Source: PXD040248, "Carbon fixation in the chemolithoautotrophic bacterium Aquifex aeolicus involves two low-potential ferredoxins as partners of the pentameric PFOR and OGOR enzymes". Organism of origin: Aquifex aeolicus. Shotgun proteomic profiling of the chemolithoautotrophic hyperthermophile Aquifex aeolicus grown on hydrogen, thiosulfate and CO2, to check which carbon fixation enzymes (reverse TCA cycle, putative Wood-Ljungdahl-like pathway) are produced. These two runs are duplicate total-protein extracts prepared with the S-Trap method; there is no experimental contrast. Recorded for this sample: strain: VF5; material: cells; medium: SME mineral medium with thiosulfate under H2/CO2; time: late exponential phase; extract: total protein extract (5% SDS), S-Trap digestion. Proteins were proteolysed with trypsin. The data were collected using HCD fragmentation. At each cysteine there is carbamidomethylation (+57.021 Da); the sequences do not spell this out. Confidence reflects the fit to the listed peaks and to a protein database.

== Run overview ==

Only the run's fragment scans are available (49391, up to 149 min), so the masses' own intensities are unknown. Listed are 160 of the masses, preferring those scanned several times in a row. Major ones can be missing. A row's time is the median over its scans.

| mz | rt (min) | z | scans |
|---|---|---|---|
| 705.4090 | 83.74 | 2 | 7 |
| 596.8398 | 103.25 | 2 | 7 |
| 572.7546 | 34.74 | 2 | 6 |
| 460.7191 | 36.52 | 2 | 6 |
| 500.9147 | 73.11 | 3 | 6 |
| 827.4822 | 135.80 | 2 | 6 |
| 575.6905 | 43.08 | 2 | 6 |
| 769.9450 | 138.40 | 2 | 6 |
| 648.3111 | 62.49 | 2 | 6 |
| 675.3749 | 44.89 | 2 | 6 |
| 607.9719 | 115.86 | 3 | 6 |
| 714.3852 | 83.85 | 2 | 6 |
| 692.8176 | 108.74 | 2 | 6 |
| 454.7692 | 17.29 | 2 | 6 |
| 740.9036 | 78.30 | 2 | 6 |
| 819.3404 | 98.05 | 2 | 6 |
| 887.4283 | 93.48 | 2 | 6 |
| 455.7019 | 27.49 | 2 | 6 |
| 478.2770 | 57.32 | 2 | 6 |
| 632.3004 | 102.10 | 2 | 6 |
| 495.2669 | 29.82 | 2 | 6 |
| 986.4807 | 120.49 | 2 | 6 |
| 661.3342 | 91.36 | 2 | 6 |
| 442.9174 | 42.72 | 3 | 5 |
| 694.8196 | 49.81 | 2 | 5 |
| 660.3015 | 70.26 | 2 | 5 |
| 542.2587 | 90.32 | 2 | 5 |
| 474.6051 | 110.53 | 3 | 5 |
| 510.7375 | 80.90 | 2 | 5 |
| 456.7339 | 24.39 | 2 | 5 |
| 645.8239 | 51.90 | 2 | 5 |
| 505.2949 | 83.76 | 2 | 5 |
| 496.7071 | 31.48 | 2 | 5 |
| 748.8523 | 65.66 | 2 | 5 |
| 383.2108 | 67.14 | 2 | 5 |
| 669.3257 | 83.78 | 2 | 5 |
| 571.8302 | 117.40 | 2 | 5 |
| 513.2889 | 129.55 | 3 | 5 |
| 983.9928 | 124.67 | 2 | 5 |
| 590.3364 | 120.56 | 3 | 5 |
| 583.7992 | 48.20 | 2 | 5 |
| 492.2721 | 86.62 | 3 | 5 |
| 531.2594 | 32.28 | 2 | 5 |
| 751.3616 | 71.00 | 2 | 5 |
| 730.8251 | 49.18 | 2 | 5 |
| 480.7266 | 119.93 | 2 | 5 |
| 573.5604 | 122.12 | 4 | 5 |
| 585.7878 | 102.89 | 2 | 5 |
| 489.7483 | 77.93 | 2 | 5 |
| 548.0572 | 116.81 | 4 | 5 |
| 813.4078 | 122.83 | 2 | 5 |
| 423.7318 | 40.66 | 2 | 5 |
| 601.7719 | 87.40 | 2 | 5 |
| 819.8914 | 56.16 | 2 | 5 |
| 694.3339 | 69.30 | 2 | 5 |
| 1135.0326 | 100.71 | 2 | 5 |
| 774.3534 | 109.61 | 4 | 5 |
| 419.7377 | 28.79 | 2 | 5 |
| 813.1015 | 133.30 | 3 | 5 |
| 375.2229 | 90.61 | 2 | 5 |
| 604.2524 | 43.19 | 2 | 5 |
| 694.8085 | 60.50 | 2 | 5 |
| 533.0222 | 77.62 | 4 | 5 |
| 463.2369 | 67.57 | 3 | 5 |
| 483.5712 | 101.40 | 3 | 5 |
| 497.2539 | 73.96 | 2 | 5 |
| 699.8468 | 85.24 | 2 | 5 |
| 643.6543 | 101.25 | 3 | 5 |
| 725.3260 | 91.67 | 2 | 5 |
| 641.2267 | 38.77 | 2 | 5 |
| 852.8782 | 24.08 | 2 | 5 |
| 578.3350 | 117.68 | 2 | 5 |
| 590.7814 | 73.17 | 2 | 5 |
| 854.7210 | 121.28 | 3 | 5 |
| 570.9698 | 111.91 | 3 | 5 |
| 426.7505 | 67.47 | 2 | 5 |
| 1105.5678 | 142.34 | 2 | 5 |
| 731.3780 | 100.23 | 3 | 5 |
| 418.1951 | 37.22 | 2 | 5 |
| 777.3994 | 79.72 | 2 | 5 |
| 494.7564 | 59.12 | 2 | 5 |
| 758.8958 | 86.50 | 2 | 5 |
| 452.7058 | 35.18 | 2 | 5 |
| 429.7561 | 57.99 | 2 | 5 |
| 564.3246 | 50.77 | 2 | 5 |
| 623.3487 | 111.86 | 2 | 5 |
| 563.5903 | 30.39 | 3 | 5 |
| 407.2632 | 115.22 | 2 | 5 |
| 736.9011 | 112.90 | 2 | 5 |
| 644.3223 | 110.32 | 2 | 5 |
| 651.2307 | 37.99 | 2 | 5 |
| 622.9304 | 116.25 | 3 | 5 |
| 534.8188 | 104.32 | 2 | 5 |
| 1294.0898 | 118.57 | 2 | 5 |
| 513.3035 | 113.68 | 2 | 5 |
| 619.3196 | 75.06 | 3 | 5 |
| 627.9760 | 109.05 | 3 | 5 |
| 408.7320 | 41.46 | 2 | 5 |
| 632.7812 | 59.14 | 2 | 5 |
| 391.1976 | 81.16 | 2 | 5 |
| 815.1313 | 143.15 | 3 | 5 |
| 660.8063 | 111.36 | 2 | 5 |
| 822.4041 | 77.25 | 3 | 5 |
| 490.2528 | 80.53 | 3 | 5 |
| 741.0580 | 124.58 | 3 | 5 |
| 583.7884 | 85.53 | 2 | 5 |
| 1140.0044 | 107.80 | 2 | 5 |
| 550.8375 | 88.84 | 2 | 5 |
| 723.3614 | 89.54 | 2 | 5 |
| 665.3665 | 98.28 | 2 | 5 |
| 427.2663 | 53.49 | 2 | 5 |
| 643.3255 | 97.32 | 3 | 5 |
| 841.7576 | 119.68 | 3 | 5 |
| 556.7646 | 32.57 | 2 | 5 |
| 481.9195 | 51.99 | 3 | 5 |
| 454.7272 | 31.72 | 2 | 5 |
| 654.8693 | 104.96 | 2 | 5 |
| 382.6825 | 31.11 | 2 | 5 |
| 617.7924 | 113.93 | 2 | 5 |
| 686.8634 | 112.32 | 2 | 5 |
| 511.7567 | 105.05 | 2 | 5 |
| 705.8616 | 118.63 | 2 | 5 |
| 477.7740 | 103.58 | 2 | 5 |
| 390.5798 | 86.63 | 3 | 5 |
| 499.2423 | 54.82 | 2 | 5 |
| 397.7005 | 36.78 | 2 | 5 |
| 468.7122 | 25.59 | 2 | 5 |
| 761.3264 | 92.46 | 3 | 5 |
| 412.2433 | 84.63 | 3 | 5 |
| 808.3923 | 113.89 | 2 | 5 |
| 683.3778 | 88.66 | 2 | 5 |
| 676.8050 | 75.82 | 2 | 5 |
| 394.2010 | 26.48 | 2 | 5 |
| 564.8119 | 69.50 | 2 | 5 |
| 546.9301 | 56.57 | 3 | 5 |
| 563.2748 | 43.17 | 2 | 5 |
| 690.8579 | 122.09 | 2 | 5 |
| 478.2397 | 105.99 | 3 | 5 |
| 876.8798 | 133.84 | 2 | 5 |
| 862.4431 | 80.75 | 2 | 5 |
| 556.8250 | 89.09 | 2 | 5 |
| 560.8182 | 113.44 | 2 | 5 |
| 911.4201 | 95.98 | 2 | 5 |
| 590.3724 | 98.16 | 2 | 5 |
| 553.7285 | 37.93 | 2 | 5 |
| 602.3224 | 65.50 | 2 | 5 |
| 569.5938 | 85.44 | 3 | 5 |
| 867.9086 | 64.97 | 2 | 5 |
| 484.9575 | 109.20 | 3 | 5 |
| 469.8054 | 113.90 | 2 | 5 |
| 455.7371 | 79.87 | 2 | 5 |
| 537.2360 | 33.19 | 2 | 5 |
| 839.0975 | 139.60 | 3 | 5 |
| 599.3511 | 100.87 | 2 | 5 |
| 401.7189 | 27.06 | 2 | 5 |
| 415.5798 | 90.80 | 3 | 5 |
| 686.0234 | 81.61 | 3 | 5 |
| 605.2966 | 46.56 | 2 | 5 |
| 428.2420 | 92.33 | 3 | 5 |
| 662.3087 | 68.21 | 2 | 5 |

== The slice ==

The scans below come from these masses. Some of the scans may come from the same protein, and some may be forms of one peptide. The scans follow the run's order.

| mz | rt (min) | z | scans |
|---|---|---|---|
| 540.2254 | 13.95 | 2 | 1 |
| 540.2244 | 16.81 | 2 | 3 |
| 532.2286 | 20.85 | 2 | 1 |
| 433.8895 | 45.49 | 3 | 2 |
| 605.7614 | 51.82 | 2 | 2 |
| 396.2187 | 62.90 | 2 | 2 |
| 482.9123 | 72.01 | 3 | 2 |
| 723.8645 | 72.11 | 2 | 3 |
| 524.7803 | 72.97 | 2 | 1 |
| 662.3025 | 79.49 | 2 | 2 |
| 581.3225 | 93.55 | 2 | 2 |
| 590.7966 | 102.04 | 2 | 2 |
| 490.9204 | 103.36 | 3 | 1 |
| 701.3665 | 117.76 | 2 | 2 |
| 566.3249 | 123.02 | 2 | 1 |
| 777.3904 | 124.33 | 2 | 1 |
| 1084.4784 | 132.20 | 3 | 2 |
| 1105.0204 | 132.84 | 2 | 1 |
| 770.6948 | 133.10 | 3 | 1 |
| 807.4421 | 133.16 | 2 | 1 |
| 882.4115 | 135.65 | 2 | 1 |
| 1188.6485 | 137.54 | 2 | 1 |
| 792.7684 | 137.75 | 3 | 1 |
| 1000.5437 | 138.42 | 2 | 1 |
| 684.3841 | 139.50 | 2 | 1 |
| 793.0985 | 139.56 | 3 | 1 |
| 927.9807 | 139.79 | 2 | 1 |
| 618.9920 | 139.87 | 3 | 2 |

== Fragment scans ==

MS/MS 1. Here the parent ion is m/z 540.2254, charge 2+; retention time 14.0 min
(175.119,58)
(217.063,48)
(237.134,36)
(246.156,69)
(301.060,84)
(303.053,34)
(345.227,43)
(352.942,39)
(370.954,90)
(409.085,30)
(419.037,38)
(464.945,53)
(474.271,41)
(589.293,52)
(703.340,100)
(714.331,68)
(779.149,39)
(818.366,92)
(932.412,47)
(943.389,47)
Match: M[+15.9949]NDNDEVAR
Reliability: almost certain
Lower-ranked matches: none close
Fragment ions:
175.119 → y1
246.156 → y2
345.227 → y3
474.271 → y4
589.293 → y5
703.340 → y6
818.366 → y7
932.412 → y8

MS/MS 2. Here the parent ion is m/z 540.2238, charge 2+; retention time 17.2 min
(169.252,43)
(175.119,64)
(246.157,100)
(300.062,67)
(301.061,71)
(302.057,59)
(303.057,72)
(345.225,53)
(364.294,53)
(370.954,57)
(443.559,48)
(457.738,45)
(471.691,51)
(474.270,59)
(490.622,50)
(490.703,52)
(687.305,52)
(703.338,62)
Same precursor as scan 1, but 3 min later. The peaks in common include scan 1's y1, y2, y3, y4 and y6.
Match: M[+15.9949]NDNDEVAR
Reliability: almost certain
Lower-ranked matches: none close
Fragment ions:
175.119 → y1
246.157 → y2
345.225 → y3
474.270 → y4
703.338 → y6

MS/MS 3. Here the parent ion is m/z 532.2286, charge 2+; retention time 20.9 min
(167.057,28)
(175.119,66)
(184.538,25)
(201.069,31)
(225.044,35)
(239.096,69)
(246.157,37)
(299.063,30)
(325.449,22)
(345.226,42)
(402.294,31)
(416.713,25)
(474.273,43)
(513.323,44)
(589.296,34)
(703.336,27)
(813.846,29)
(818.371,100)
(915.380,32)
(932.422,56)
Compared with scan 2, this peptide measures about 15.99 Da lighter. Recurring here: scan 2's y1, y2, y3, y4 and y6.
Match: MNDNDEVAR
Reliability: almost certain
Lower-ranked matches: none close
Fragment ions:
175.119 → y1
246.157 → y2
345.226 → y3
474.273 → y4
589.296 → y5
703.336 → y6
818.371 → y7
915.380 → y8-NH3
932.422 → y8

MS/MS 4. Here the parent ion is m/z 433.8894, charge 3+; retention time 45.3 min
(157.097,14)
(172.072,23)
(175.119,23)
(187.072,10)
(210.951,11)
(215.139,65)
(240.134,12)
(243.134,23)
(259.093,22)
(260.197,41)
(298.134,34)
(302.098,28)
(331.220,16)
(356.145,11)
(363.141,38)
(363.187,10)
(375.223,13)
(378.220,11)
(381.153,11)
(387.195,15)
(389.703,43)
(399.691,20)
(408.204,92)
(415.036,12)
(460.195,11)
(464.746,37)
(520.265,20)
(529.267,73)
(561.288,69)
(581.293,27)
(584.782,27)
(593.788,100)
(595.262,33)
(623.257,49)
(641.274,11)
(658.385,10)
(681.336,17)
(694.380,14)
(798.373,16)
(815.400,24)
Match: IEEIPEEERR
Reliability: almost certain
Lower-ranked matches: none close
Fragment ions:
175.119 → y1
215.139 → a2
243.134 → b2
259.093 → internal EE
331.220 → y2
356.145 → internal PEE
399.691 → y6-NH3(2+)
408.204 → y6(2+)
464.746 → y7(2+)
520.265 → y8-H2O(2+)
529.267 → y8(2+)
584.782 → y9-H2O(2+)
593.788 → y9(2+)
798.373 → y6-NH3
815.400 → y6

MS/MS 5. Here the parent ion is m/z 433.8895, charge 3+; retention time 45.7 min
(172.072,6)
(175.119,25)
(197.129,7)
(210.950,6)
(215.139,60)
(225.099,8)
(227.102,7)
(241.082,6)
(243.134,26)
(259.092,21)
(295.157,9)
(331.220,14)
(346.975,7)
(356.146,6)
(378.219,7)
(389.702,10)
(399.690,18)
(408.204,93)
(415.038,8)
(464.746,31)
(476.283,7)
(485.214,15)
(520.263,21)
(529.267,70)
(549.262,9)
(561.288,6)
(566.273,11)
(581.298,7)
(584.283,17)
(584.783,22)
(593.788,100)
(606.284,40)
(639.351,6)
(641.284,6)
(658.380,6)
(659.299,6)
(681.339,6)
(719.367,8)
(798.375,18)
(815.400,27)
The same precursor as scan 4 and at about the same time. The peaks in common include that scan's b2, y1, y2, y6, y6(2+), y7(2+), y8(2+) and y9(2+).
Match: IEEIPEEERR
Reliability: almost certain
Lower-ranked matches: none close
Fragment ions:
175.119 → y1
215.139 → a2
227.102 → internal PE
241.082 → internal EE-H2O
243.134 → b2
259.092 → internal EE
295.157 → y4(2+)
331.220 → y2
356.146 → internal PEE
399.690 → y6-NH3(2+)
408.204 → y6(2+)
464.746 → y7(2+)
520.263 → y8-H2O(2+)
529.267 → y8(2+)
584.783 → y9-H2O(2+)
593.788 → y9(2+)
798.375 → y6-NH3
815.400 → y6

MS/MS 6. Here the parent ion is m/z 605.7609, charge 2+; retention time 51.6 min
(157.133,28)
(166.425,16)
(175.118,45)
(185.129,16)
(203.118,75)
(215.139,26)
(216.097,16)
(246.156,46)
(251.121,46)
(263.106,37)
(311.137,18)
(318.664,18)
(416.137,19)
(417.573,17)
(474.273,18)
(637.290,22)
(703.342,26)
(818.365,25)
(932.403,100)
Relative to scan 3, the neutral mass is about 147.06 Da heavier. Recurring here: that scan's y1, y2, y4, y6, y7 and y8.
Match: FMNDNDEVAR
Reliability: almost certain
Lower-ranked matches: none close
Fragment ions:
175.118 → y1
246.156 → y2
251.121 → a2
474.273 → y4
703.342 → y6
818.365 → y7
932.403 → y8

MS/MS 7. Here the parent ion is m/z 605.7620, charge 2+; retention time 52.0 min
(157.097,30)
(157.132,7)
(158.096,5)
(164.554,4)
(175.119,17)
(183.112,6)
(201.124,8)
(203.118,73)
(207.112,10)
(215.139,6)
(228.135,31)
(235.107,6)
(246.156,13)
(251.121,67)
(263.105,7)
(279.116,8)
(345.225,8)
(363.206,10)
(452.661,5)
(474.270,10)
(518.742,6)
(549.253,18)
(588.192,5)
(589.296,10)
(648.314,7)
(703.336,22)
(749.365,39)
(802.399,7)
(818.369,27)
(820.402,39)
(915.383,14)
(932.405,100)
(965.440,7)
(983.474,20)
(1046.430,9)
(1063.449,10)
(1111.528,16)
Same precursor as scan 6 and at about the same time. Recurring here: scan 6's y1, y2, y4, y6, y7 and y8.
Match: FMNDNDEVAR
Reliability: almost certain
Lower-ranked matches: none close
Fragment ions:
175.119 → y1
246.156 → y2
251.121 → a2
279.116 → b2
345.225 → y3
474.270 → y4
589.296 → y5
703.336 → y6
818.369 → y7
915.383 → y8-NH3
932.405 → y8
1046.430 → y9-NH3
1063.449 → y9

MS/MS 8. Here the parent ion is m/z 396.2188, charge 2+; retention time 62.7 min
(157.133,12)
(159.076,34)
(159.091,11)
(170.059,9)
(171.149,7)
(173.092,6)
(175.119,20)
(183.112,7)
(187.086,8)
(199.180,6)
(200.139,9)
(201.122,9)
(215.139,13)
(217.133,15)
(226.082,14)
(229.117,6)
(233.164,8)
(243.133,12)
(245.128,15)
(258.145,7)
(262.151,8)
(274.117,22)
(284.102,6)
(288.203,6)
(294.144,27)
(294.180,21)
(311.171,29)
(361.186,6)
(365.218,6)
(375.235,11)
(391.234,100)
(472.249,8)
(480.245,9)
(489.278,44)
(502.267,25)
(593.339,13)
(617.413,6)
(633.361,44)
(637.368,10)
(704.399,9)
Match: SALEPFK
Reliability: highly likely
Lower-ranked matches: none close
Fragment ions:
159.076 → b2
294.180 → y2
391.234 → y3
480.245 → b5-H2O
502.267 → y4-H2O
633.361 → y5
704.399 → y6

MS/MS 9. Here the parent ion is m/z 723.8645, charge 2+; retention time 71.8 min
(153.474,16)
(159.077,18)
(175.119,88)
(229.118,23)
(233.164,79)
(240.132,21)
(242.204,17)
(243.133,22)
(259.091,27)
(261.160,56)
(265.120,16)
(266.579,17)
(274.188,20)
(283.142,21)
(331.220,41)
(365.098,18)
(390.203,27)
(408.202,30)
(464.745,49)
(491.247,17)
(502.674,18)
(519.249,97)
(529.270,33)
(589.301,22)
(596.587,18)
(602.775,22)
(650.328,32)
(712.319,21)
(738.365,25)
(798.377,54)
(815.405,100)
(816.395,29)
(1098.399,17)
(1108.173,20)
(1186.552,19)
Relative to scan 5, this peptide measures about 147.07 Da heavier. Recurring here: that scan's y1, y2, y6, y6(2+), y7(2+) and y8(2+). Shifted by that mass: scan 5's b2 to 390.203 (b3 here).
Match: FIEEIPEEERR
Reliability: almost certain
Lower-ranked matches: none close
Fragment ions:
175.119 → y1
233.164 → a2
243.133 → internal IE
259.091 → internal EE
261.160 → b2
331.220 → y2
390.203 → b3
408.202 → y6(2+)
464.745 → y7(2+)
491.247 → a4
519.249 → b4
529.270 → y8(2+)
589.301 → y4
650.328 → y10(2+)
798.377 → y6-NH3
815.405 → y6
1186.552 → y9

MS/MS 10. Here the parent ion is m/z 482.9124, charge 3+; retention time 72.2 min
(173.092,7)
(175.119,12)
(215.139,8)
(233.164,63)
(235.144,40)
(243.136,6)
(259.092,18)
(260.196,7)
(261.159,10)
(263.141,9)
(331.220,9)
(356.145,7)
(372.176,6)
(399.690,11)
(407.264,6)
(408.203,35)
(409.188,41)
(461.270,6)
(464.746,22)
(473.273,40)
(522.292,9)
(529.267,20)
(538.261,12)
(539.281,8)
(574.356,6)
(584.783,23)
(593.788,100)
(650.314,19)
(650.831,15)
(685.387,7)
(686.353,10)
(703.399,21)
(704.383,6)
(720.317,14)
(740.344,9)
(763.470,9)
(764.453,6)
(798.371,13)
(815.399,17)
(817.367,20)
The same neutral mass as scan 9, at another charge and at about the same time. The peaks in common include scan 9's b2, y1, y2, y6, y6(2+), y7(2+) and y8(2+).
Match: FIEEIPEEERR
Reliability: almost certain
Lower-ranked matches: none close
Fragment ions:
175.119 → y1
233.164 → a2
259.092 → internal EE
261.159 → b2
331.220 → y2
356.145 → internal PEE
372.176 → internal IEE
399.690 → y6-NH3(2+)
408.203 → y6(2+)
464.746 → y7(2+)
529.267 → y8(2+)
584.783 → y9-H2O(2+)
593.788 → y9(2+)
798.371 → y6-NH3
815.399 → y6

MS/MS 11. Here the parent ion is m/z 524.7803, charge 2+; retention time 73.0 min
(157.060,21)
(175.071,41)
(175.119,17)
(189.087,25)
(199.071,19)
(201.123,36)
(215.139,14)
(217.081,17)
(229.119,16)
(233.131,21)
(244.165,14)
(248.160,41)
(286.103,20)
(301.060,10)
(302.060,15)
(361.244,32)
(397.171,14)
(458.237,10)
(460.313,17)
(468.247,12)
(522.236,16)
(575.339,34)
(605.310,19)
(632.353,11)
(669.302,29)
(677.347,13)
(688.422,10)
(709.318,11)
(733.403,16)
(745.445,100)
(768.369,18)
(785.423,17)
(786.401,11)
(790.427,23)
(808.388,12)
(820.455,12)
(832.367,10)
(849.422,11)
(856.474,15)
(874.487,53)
Match: SSEGLDVLTK
Reliability: almost certain
Lower-ranked matches: none close
Fragment ions:
157.060 → b2-H2O
175.071 → b2
189.087 → internal SE-CO
199.071 → internal SE-H2O
201.123 → internal LD-CO
215.139 → internal LT
217.081 → internal SE
229.119 → internal LD
248.160 → y2
286.103 → b3-H2O
361.244 → y3
460.313 → y4
575.339 → y5
688.422 → y6
745.445 → y7
856.474 → y8-H2O
874.487 → y8

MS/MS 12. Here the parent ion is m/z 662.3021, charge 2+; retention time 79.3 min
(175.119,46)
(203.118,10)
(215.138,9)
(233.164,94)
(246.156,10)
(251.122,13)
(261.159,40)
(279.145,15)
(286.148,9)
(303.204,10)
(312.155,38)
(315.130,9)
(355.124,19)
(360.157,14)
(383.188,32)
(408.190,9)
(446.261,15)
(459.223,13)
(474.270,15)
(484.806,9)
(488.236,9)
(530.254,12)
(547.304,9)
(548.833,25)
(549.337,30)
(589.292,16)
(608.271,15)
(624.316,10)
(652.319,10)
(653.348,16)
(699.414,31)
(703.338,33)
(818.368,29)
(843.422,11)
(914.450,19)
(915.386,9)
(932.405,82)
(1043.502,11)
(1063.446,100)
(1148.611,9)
Relative to scan 7, this peptide measures about 113.08 Da heavier. The peaks in common include that scan's y1, y2, y4, y5, y6, y7, y8 and y9.
Match: LFMNDNDEVAR
Reliability: almost certain
Lower-ranked matches: none close
Fragment ions:
175.119 → y1
233.164 → a2
246.156 → y2
261.159 → b2
286.148 → y5-H2O(2+)
474.270 → y4
488.236 → b4-H2O
589.292 → y5
703.338 → y6
818.368 → y7
915.386 → y8-NH3
932.405 → y8
1063.446 → y9

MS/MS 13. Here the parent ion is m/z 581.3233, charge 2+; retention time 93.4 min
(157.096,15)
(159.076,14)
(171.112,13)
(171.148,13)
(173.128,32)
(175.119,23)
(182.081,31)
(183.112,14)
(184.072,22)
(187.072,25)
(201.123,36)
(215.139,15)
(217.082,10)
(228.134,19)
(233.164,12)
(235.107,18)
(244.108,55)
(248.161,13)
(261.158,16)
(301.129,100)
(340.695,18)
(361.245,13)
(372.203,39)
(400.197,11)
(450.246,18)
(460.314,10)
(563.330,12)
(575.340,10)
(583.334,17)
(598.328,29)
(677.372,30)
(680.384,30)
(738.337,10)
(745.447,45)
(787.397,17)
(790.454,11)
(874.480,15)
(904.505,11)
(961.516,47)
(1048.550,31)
Against scan 11, this peptide measures about 113.09 Da heavier. Shared peaks include scan 11's y2, y3, y4, y5, y7 and y8.
Match: LSSEGLDVLTK
Reliability: almost certain
Lower-ranked matches: none close
Fragment ions:
173.128 → a2
183.112 → b2-H2O
201.123 → b2
248.161 → y2
361.245 → y3
460.314 → y4
575.340 → y5
745.447 → y7
874.480 → y8
961.516 → y9
1048.550 → y10

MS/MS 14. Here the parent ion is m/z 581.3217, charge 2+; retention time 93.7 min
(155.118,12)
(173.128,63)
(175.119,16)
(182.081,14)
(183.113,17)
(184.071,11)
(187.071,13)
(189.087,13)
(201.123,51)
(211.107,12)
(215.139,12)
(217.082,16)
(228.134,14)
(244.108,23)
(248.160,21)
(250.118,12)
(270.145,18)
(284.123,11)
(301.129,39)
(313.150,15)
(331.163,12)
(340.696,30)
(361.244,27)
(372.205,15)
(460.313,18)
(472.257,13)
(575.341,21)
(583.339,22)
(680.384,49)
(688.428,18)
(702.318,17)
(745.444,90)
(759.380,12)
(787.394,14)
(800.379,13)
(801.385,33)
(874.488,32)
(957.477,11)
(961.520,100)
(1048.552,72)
Same precursor as scan 13 and at about the same time. The peaks in common include scan 13's y2, y3, y4, y5, y7, y8, y9 and y10.
Match: LSSEGLDVLTK
Reliability: almost certain
Lower-ranked matches: none close
Fragment ions:
173.128 → a2
183.113 → b2-H2O
187.071 → internal EG
189.087 → internal SE-CO
201.123 → b2
215.139 → internal LT
217.082 → internal SE
248.160 → y2
270.145 → b3-H2O
361.244 → y3
460.313 → y4
472.257 → y9-H2O(2+)
575.341 → y5
688.428 → y6
745.444 → y7
874.488 → y8
961.520 → y9
1048.552 → y10

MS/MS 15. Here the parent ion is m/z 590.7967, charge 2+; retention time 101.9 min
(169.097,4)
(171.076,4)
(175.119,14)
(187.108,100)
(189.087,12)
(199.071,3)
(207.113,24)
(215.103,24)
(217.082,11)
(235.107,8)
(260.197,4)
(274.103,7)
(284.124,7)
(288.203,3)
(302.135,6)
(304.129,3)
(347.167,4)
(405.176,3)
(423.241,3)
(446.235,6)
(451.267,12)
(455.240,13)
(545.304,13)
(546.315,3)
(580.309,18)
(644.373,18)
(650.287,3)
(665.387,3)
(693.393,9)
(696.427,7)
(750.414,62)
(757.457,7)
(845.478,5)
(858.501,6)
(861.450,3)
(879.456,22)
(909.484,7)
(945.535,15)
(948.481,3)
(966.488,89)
Match: DVSEGLEYIR
Reliability: almost certain
Lower-ranked matches: none close
Fragment ions:
175.119 → y1
187.108 → a2
189.087 → internal SE-CO
199.071 → internal SE-H2O
215.103 → b2
217.082 → internal SE
274.103 → internal SEG
284.124 → b3-H2O
288.203 → y2
302.135 → b3
451.267 → y3
580.309 → y4
693.393 → y5
750.414 → y6
861.450 → y7-H2O
879.456 → y7
948.481 → y8-H2O
966.488 → y8

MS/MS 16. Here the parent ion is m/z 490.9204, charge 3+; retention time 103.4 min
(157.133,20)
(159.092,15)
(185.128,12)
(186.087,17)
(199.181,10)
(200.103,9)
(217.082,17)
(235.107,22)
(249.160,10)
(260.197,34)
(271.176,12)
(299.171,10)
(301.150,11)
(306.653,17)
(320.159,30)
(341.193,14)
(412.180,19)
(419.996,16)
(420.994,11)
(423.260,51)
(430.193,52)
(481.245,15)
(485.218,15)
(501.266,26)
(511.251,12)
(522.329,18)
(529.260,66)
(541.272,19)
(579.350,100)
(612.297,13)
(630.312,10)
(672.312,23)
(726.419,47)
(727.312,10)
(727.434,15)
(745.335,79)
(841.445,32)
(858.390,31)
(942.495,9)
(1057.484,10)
Match: KGDEVTDFGVYLK
Reliability: almost certain
Lower-ranked matches: none close
Fragment ions:
217.082 → internal TD
260.197 → y2
301.150 → b3
306.653 → b6-H2O(2+)
320.159 → internal GVY
412.180 → b4-H2O
423.260 → y3
430.193 → b4
501.266 → a5
511.251 → b5-H2O
522.329 → y4
529.260 → b5
579.350 → y5
612.297 → b6-H2O
630.312 → b6
726.419 → y6
745.335 → b7
841.445 → y7
942.495 → y8
Apparently also in the isolation window: GGAILAQWMAEHGK, 3+, precursor 490.25. Ions: b3 186.087, b4 299.171, y3 341.193, y5 541.272, y6 672.312, y7 858.390, y9 1057.484

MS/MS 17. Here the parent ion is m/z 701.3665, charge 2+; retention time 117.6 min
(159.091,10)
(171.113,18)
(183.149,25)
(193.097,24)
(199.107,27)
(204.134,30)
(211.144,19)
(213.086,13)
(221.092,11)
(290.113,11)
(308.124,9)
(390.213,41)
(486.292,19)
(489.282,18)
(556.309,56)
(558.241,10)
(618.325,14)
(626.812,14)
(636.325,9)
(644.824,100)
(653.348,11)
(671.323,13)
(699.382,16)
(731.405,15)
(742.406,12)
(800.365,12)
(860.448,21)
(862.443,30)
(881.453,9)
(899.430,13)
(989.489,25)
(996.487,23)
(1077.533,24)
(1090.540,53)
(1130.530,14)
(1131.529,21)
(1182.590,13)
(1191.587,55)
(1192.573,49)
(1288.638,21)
Match: IPTTEELEVWGK
Reliability: almost certain
Lower-ranked matches: none close
Fragment ions:
159.091 → immonium W
171.113 → internal PT-CO
183.149 → a2
199.107 → internal PT
204.134 → y2
211.144 → b2
390.213 → y3
489.282 → y4
558.241 → internal PTTEE
618.325 → y5
644.824 → y11(2+)
671.323 → b6
731.405 → y6
860.448 → y7
989.489 → y8
1090.540 → y9
1191.587 → y10
1288.638 → y11

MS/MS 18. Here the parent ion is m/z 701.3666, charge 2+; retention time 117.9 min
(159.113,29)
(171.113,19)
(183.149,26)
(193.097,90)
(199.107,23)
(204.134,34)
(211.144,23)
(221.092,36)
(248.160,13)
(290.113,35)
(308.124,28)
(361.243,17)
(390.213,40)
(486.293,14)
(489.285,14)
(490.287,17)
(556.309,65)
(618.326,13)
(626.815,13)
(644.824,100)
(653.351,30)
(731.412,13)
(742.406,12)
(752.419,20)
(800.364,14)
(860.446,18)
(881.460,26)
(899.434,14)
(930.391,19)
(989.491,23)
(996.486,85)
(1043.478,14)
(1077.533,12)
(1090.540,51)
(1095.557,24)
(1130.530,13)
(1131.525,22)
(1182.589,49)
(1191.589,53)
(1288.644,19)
The same precursor as scan 17 and at about the same time. Shared peaks include that scan's y5, y6, y7, y8, y9, y10, y11 and y11(2+).
Match: IPTTEELEVWGK
Reliability: almost certain
Lower-ranked matches: none close
Fragment ions:
183.149 → a2
204.134 → y2
211.144 → b2
390.213 → y3
489.285 → y4
618.326 → y5
644.824 → y11(2+)
731.412 → y6
860.446 → y7
989.491 → y8
1090.540 → y9
1191.589 → y10
1288.644 → y11

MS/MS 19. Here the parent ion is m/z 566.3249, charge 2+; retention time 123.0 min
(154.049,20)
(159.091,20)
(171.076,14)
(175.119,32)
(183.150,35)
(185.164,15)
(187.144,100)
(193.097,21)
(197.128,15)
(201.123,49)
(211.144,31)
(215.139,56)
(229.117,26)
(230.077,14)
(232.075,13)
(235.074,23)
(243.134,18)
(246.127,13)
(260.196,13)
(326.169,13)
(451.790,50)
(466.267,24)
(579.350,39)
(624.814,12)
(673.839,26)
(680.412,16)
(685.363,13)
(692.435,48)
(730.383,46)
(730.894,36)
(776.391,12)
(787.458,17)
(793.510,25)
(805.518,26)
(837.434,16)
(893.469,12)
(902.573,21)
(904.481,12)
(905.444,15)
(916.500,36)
Match: GGDPLILATFK
Reliability: almost certain
Lower-ranked matches: none close
Fragment ions:
230.077 → b3
326.169 → internal DPL
451.790 → y8(2+)
466.267 → y4
579.350 → y5
692.435 → y6
805.518 → y7
902.573 → y8

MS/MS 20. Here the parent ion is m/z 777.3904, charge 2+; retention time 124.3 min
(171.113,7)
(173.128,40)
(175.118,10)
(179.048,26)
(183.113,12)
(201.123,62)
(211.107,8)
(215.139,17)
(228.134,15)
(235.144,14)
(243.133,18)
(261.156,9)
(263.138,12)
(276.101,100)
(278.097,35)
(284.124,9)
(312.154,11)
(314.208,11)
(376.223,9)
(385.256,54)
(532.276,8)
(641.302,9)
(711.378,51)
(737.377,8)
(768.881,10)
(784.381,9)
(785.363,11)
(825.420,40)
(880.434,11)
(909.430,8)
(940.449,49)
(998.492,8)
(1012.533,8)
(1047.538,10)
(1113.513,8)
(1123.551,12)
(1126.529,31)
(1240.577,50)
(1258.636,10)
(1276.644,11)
Match: SLINWDNPNDPIR
Reliability: almost certain
Lower-ranked matches: none close
Fragment ions:
173.128 → a2
175.118 → y1
183.113 → b2-H2O
201.123 → b2
228.134 → internal IN
314.208 → b3
385.256 → y3
711.378 → y6
768.881 → prec-NH3(2+)
825.420 → y7
940.449 → b8
1126.529 → y9
1240.577 → y10

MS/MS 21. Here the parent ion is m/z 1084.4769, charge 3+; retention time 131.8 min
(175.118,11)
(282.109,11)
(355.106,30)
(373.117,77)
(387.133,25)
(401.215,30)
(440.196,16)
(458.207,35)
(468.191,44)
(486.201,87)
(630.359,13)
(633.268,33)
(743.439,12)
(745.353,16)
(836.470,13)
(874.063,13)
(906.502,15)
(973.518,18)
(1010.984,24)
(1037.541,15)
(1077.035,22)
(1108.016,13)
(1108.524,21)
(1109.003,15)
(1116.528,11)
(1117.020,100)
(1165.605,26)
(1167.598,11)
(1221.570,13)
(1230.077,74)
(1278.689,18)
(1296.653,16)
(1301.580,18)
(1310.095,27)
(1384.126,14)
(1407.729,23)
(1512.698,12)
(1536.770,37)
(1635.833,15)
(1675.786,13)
Match: not identified

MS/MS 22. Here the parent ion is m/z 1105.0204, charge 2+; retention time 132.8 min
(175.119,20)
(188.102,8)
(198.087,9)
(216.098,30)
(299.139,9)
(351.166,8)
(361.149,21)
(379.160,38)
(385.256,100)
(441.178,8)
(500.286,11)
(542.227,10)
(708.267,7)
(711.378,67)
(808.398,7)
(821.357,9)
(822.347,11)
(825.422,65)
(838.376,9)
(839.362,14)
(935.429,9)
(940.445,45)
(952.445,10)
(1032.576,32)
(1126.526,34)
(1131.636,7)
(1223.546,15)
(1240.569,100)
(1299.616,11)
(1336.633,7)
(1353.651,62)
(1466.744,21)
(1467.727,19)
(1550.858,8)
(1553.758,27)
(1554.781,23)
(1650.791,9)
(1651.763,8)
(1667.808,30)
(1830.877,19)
Compared with scan 20, this peptide measures about 655.26 Da heavier. The peaks in common include that scan's y1, y3, y6, y7, y9 and y10.
Match: NTYYNSLINWDNPNDPIR
Reliability: almost certain
Lower-ranked matches: none close
Fragment ions:
175.119 → y1
188.102 → a2
198.087 → b2-H2O
216.098 → b2
351.166 → a3
361.149 → b3-H2O
379.160 → b3
385.256 → y3
441.178 → internal YYN
500.286 → y4
542.227 → b4
711.378 → y6
808.398 → y7-NH3
825.422 → y7
838.376 → b7-H2O
839.362 → b7-NH3
940.445 → y8
952.445 → b8-NH3
1126.526 → y9
1223.546 → y10-NH3
1240.569 → y10
1336.633 → y11-NH3
1353.651 → y11
1466.744 → y12
1553.758 → y13
1650.791 → y14-NH3
1667.808 → y14
1830.877 → y15

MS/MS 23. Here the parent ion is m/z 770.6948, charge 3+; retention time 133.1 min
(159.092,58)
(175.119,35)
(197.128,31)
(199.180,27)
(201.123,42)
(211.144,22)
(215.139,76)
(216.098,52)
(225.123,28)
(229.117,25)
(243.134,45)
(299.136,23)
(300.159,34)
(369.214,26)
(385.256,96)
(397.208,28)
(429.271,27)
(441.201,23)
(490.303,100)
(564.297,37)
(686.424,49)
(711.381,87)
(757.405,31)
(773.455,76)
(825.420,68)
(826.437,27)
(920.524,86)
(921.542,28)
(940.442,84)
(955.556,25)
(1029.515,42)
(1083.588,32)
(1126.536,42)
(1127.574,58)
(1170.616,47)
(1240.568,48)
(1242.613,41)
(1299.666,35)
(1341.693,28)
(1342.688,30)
Compared with scan 22, the neutral mass is about 101.04 Da heavier. Shared peaks include that scan's y1, y3, y6, y7, y8, y9 and y10.
Match: TNTYYNSLINWDNPNDPIR
Reliability: highly likely
Lower-ranked matches: none close
Fragment ions:
159.092 → immonium W
175.119 → y1
216.098 → b2
299.136 → b3-H2O
385.256 → y3
711.381 → y6
825.420 → y7
940.442 → y8
1126.536 → y9
1240.568 → y10
Apparently also in the isolation window: EIESYFSPVPVFK, 2+, precursor 771.40. Ions: b2 243.134, y4 490.303, y6 686.424, y7 773.455, y8 920.524, y9 1083.588, y10 1170.616, y11 1299.666

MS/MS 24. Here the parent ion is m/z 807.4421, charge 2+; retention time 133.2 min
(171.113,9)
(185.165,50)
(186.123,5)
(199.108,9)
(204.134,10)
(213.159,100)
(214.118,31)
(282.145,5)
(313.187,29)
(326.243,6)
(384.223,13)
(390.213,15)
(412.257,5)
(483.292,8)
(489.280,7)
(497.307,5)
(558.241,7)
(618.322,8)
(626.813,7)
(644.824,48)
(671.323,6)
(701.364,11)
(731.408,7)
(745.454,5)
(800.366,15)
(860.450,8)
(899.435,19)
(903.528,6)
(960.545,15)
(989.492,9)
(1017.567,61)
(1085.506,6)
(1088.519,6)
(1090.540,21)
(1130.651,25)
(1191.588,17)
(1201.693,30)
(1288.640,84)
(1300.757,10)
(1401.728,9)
Against scan 18, the neutral mass is about 212.15 Da heavier. The peaks in common include that scan's y5, y6, y7, y8, y9, y10, y11 and y11(2+).
Match: IVIPTTEELEVWGK
Reliability: almost certain
Lower-ranked matches: none close
Fragment ions:
171.113 → internal PT-CO
185.165 → a2
186.123 → y2-H2O
199.108 → internal PT
204.134 → y2
213.159 → b2
326.243 → b3
390.213 → y3
489.280 → y4
558.241 → internal PTTEE
618.322 → y5
644.824 → y11(2+)
671.323 → internal PTTEEL
701.364 → y12(2+)
731.408 → y6
860.450 → y7
989.492 → y8
1090.540 → y9
1191.588 → y10
1288.640 → y11
1401.728 → y12
Apparently also in the isolation window: VNVVAIGGGTGLSSLLR, 2+, precursor 806.97. Ions: b2 214.118, b3 313.187, b4 412.257, b5 483.292, y7 745.454, y9 903.528, y10 960.545, y11 1017.567, y12 1130.651, y13 1201.693, y14 1300.757

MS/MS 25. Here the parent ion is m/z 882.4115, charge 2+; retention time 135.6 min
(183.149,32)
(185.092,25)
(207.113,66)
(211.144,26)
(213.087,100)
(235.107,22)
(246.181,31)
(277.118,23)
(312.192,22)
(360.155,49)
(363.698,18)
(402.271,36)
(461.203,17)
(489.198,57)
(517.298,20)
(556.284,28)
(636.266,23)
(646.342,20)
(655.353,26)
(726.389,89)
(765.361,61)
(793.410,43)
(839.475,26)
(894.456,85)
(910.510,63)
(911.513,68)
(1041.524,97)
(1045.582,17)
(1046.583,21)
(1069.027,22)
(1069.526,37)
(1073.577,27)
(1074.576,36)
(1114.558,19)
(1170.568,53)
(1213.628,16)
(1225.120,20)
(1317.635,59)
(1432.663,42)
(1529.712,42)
Match: AYPDFEFTFEDGVVK
Reliability: almost certain
Lower-ranked matches: none close
Fragment ions:
185.092 → internal PD-CO
207.113 → a2
213.087 → internal PD
235.107 → b2
246.181 → y2
277.118 → internal FE
360.155 → internal PDF
402.271 → y4
489.198 → internal PDFE
517.298 → y5
636.266 → internal PDFEF
646.342 → y6
765.361 → y13(2+)
793.410 → y7
894.456 → y8
1041.524 → y9
1170.568 → y10
1317.635 → y11
1432.663 → y12
1529.712 → y13

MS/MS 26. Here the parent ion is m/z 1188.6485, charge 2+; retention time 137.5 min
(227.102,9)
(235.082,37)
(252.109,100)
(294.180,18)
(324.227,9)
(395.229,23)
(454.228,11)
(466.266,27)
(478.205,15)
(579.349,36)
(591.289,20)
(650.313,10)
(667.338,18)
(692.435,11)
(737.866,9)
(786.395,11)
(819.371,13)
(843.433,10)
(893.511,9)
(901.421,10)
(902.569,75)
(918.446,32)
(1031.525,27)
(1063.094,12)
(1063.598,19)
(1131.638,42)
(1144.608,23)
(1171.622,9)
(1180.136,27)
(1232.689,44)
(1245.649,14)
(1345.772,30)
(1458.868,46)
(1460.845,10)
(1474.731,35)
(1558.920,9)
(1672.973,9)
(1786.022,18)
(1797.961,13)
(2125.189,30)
Relative to scan 19, this peptide measures about 1244.65 Da heavier. Recurring here: that scan's y4, y5, y6 and y8. Moved by the same mass: scan 19's b3 to 1474.731 (b14 here).
Match: NHPEINNVLLTGGDPLILATFK
Reliability: almost certain
Lower-ranked matches: none close
Fragment ions:
227.102 → internal PE
235.082 → b2-NH3
252.109 → b2
294.180 → y2
324.227 → internal PLI
395.229 → y3
454.228 → internal PEIN
466.266 → y4
478.205 → b4
579.349 → y5
591.289 → b5
667.338 → internal PEINNV
692.435 → y6
737.866 → b14(2+)
786.395 → b15(2+)
819.371 → b7
893.511 → y17(2+)
901.421 → b8-NH3
902.569 → y8
918.446 → b8
1031.525 → b9
1063.094 → y20(2+)
1063.598 → y20(2+) isotope
1131.638 → y11
1144.608 → b10
1180.136 → prec-NH3(2+)
1232.689 → y12
1245.649 → b11
1345.772 → y13
1458.868 → y14
1474.731 → b14
1786.022 → y17
1797.961 → b17
2125.189 → y20

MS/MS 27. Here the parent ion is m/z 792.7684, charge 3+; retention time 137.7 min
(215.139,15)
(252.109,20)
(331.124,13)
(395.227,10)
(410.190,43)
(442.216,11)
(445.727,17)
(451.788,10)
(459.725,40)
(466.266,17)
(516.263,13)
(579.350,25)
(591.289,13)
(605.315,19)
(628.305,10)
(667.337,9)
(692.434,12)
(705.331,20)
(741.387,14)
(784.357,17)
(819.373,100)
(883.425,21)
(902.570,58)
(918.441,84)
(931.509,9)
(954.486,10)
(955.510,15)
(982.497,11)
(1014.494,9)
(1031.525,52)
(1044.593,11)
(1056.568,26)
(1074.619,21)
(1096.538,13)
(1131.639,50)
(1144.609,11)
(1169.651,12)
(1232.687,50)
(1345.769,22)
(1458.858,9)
The same neutral mass as scan 26, at another charge and at about the same time. The peaks in common include that scan's y4, y5, y6, y8, y11, y12, y13 and y14.
Match: NHPEINNVLLTGGDPLILATFK
Reliability: almost certain
Lower-ranked matches: none close
Fragment ions:
215.139 → internal LT
252.109 → b2
331.124 → internal TGGD
395.227 → y3
410.190 → b7(2+)
451.788 → y8(2+)
459.725 → b8(2+)
466.266 → y4
516.263 → b9(2+)
579.350 → y5
591.289 → b5
667.337 → internal PEINNV
692.434 → y6
705.331 → b6
819.373 → b7
902.570 → y8
918.441 → b8
1014.494 → b9-NH3
1031.525 → b9
1074.619 → y10
1131.639 → y11
1144.609 → b10
1232.687 → y12
1345.769 → y13
1458.858 → y14

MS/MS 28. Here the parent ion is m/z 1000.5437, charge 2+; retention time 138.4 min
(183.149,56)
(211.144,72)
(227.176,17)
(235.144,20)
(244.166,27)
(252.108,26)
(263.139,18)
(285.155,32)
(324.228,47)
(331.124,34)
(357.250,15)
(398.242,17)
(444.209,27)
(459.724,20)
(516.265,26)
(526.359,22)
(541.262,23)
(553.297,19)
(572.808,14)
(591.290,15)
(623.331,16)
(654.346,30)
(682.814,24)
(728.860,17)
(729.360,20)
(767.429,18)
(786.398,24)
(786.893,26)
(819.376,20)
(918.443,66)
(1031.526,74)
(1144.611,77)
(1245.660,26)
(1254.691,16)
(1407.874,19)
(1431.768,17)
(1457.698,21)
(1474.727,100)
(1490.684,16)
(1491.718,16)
Compared with scan 26, this peptide measures about 376.21 Da lighter. The peaks in common include that scan's b5, b7, b8, b9, b10, b11, b14 and b15(2+). Shifted by that mass: that scan's y8 to 526.359 (y5 here).
Match: NHPEINNVLLTGGDPLILA
Reliability: almost certain
Lower-ranked matches: none close
Fragment ions:
183.149 → internal PL-CO
211.144 → internal PL
227.176 → internal LL
252.108 → b2
324.228 → internal PLI
331.124 → internal TGGD
516.265 → b9(2+)
526.359 → y5
572.808 → b10(2+)
591.290 → b5
623.331 → b11(2+)
728.860 → b14-H2O(2+)
729.360 → b14-NH3(2+)
786.398 → b15(2+)
786.893 → b15(2+) isotope
819.376 → b7
918.443 → b8
1031.526 → b9
1144.611 → b10
1245.660 → b11
1457.698 → b14-NH3
1474.727 → b14

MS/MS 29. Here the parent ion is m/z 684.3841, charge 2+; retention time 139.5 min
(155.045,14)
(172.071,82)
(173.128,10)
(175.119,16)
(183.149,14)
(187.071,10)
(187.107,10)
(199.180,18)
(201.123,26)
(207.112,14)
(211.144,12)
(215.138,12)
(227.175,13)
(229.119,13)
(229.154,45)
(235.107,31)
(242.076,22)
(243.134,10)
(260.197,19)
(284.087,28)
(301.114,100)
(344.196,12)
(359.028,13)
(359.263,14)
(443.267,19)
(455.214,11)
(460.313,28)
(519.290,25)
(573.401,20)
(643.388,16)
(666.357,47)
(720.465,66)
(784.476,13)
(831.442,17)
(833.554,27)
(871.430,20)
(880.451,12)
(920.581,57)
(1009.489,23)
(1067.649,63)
Match: NGEFSIFLTVIK
Reliability: almost certain
Lower-ranked matches: none close
Fragment ions:
155.045 → b2-NH3
172.071 → b2
173.128 → internal SI-CO
187.071 → internal GE
201.123 → internal SI
207.112 → internal FS-CO
215.138 → internal LT
235.107 → internal FS
260.197 → y2
284.087 → b3-NH3
301.114 → b3
359.263 → y3
460.313 → y4
573.401 → y5
720.465 → y6
833.554 → y7
920.581 → y8
1009.489 → b9
1067.649 → y9

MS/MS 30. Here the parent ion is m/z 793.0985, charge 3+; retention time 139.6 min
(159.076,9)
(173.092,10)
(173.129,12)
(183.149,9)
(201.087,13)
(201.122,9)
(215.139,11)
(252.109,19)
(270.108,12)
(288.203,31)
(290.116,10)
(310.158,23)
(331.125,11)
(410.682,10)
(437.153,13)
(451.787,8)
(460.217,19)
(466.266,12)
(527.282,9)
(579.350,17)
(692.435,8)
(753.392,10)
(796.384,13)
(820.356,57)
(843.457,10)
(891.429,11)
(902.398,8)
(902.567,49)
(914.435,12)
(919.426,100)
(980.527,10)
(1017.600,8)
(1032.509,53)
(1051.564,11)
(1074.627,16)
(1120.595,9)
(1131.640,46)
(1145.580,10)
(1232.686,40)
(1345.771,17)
Against scan 27, the neutral mass is about 0.99 Da heavier. Recurring here: that scan's y5, y6, y8, y8(2+), y10, y11, y12 and y13. Moved by the same mass, divided by the ion's charge: scan 27's b7 to 820.356, b7(2+) to 410.682, b8 to 919.426, b8(2+) to 460.217, b9 to 1032.509.
Match: NHPEINN[+0.9840]VLLTGGDPLILATFK
Reliability: about even
Lower-ranked matches: NHPEIN[+0.9840]NVLLTGGDPLILATFK - about even
These differ only in where the modification sits.
Fragment ions (top candidate):
159.076 → internal TG
173.092 → internal AT
215.139 → internal LT
252.109 → b2
270.108 → internal GDP
331.125 → internal TGGD
410.682 → b7(2+)
451.787 → y8(2+)
460.217 → b8(2+)
466.266 → y4
579.350 → y5
692.435 → y6
820.356 → b7
891.429 → a8
902.398 → b8-NH3
902.567 → y8
919.426 → b8
1017.600 → y9
1032.509 → b9
1074.627 → y10
1131.640 → y11
1232.686 → y12
1345.771 → y13

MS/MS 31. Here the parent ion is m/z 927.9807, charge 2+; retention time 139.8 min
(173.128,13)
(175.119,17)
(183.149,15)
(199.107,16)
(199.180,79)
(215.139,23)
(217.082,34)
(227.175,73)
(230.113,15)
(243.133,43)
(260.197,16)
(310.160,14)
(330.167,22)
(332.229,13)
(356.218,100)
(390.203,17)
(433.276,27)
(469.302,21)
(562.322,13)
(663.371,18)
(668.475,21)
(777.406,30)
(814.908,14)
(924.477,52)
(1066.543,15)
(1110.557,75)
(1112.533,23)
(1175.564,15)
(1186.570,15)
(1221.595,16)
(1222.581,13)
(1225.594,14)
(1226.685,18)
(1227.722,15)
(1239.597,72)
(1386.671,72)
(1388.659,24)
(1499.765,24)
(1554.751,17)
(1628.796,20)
Match: LLELFEWFNTETGKK
Reliability: highly likely
Lower-ranked matches: none close
Fragment ions:
199.180 → a2
215.139 → internal LE-CO
227.175 → b2
243.133 → internal LE
332.229 → y3
356.218 → b3
390.203 → internal ELF
433.276 → y4
469.302 → b4
562.322 → y5
663.371 → y6
777.406 → y7
814.908 → y13(2+)
924.477 → y8
1110.557 → y9
1175.564 → b9-NH3
1221.595 → y10-H2O
1222.581 → y10-NH3
1239.597 → y10
1386.671 → y11
1499.765 → y12
1628.796 → y13

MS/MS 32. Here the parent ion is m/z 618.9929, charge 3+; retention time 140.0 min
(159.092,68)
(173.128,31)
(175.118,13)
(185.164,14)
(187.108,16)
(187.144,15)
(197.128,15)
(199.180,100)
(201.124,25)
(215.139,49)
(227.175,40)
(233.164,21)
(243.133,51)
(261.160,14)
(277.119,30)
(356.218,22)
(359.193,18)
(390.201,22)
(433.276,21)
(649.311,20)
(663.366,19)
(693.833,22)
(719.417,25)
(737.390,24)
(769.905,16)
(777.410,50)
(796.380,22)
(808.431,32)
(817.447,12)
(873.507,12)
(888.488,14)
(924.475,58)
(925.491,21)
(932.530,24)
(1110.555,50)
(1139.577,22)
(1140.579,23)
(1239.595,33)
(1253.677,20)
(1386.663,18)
Same neutral mass as scan 31, at another charge and at about the same time. Shared peaks include that scan's b3, y4, y6, y7, y8, y9, y10 and y11.
Match: LLELFEWFNTETGKK
Reliability: almost certain
Lower-ranked matches: none close
Fragment ions:
159.092 → immonium W
199.180 → a2
215.139 → internal LE-CO
227.175 → b2
233.164 → internal LF-CO
243.133 → internal LE
261.160 → internal LF
277.119 → internal FE
356.218 → b3
390.201 → internal ELF
433.276 → y4
663.366 → y6
693.833 → y11(2+)
777.410 → y7
924.475 → y8
1110.555 → y9
1239.595 → y10
1386.663 → y11

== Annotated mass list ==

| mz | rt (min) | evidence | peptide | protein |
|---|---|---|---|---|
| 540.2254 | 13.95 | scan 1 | M[+15.9949]NDNDEVAR | aq_1632 |
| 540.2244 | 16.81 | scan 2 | M[+15.9949]NDNDEVAR | aq_1632 |
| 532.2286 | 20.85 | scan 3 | MNDNDEVAR | aq_1632 |
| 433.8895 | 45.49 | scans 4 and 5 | IEEIPEEERR | aq_1632 |
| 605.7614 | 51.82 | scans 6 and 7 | FMNDNDEVAR | aq_1632 |
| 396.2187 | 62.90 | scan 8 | SALEPFK | aq_805 |
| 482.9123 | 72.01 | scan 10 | FIEEIPEEERR | aq_1632 |
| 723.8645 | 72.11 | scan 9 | FIEEIPEEERR | aq_1632 |
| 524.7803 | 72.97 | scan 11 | SSEGLDVLTK | aq_805 |
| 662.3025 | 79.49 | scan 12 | LFMNDNDEVAR | aq_1632 |
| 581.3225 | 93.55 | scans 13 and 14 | LSSEGLDVLTK | aq_805 |
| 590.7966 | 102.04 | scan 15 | DVSEGLEYIR | aq_1632 |
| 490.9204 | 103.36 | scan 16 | KGDEVTDFGVYLK | aq_805 |
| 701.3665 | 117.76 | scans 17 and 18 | IPTTEELEVWGK | aq_1632 |
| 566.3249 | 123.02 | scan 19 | GGDPLILATFK | aq_1632 |
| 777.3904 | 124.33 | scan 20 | SLINWDNPNDPIR | aq_1632 |
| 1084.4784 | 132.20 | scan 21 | unknown | - |
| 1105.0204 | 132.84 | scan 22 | NTYYNSLINWDNPNDPIR | aq_1632 |
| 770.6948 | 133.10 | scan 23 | TNTYYNSLINWDNPNDPIR | aq_1632 |
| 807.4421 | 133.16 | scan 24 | IVIPTTEELEVWGK | aq_1632 |
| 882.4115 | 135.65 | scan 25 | AYPDFEFTFEDGVVK | aq_805 |
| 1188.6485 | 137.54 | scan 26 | NHPEINNVLLTGGDPLILATFK | aq_1632 |
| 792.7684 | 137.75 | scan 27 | NHPEINNVLLTGGDPLILATFK | aq_1632 |
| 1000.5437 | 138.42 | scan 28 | NHPEINNVLLTGGDPLILA | aq_1632 |
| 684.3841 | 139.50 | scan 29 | NGEFSIFLTVIK | aq_805 |
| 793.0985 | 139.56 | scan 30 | NHPEINN[+0.9840]VLLTGGDPLILATFK (site uncertain) | aq_1632 |
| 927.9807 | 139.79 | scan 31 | LLELFEWFNTETGKK | aq_1632 |
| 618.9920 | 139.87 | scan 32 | LLELFEWFNTETGKK | aq_1632 |

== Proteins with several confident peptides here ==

- Scans 1, 2, 3, 4, 5, 6, 7, 9, 10, 12, 15, 17, 18, 19, 20, 22, 23, 24, 26, 27, 28, 30, 31 and 32: 15 peptides of Putative L-lysine 2,3-aminomutase aq_1632 (aq_1632, O67554). These scans cover residues 13-23, 36-54, 56-69, 112-154 and 191-205 of its 374 residues.
- Scans 8, 11, 13, 14, 16, 25 and 29: 6 peptides of Uncharacterized protein aq_805 (aq_805, O66989). These scans cover residues 31-45, 75-87, 89-99, 113-119 and 144-155 of its 155 residues.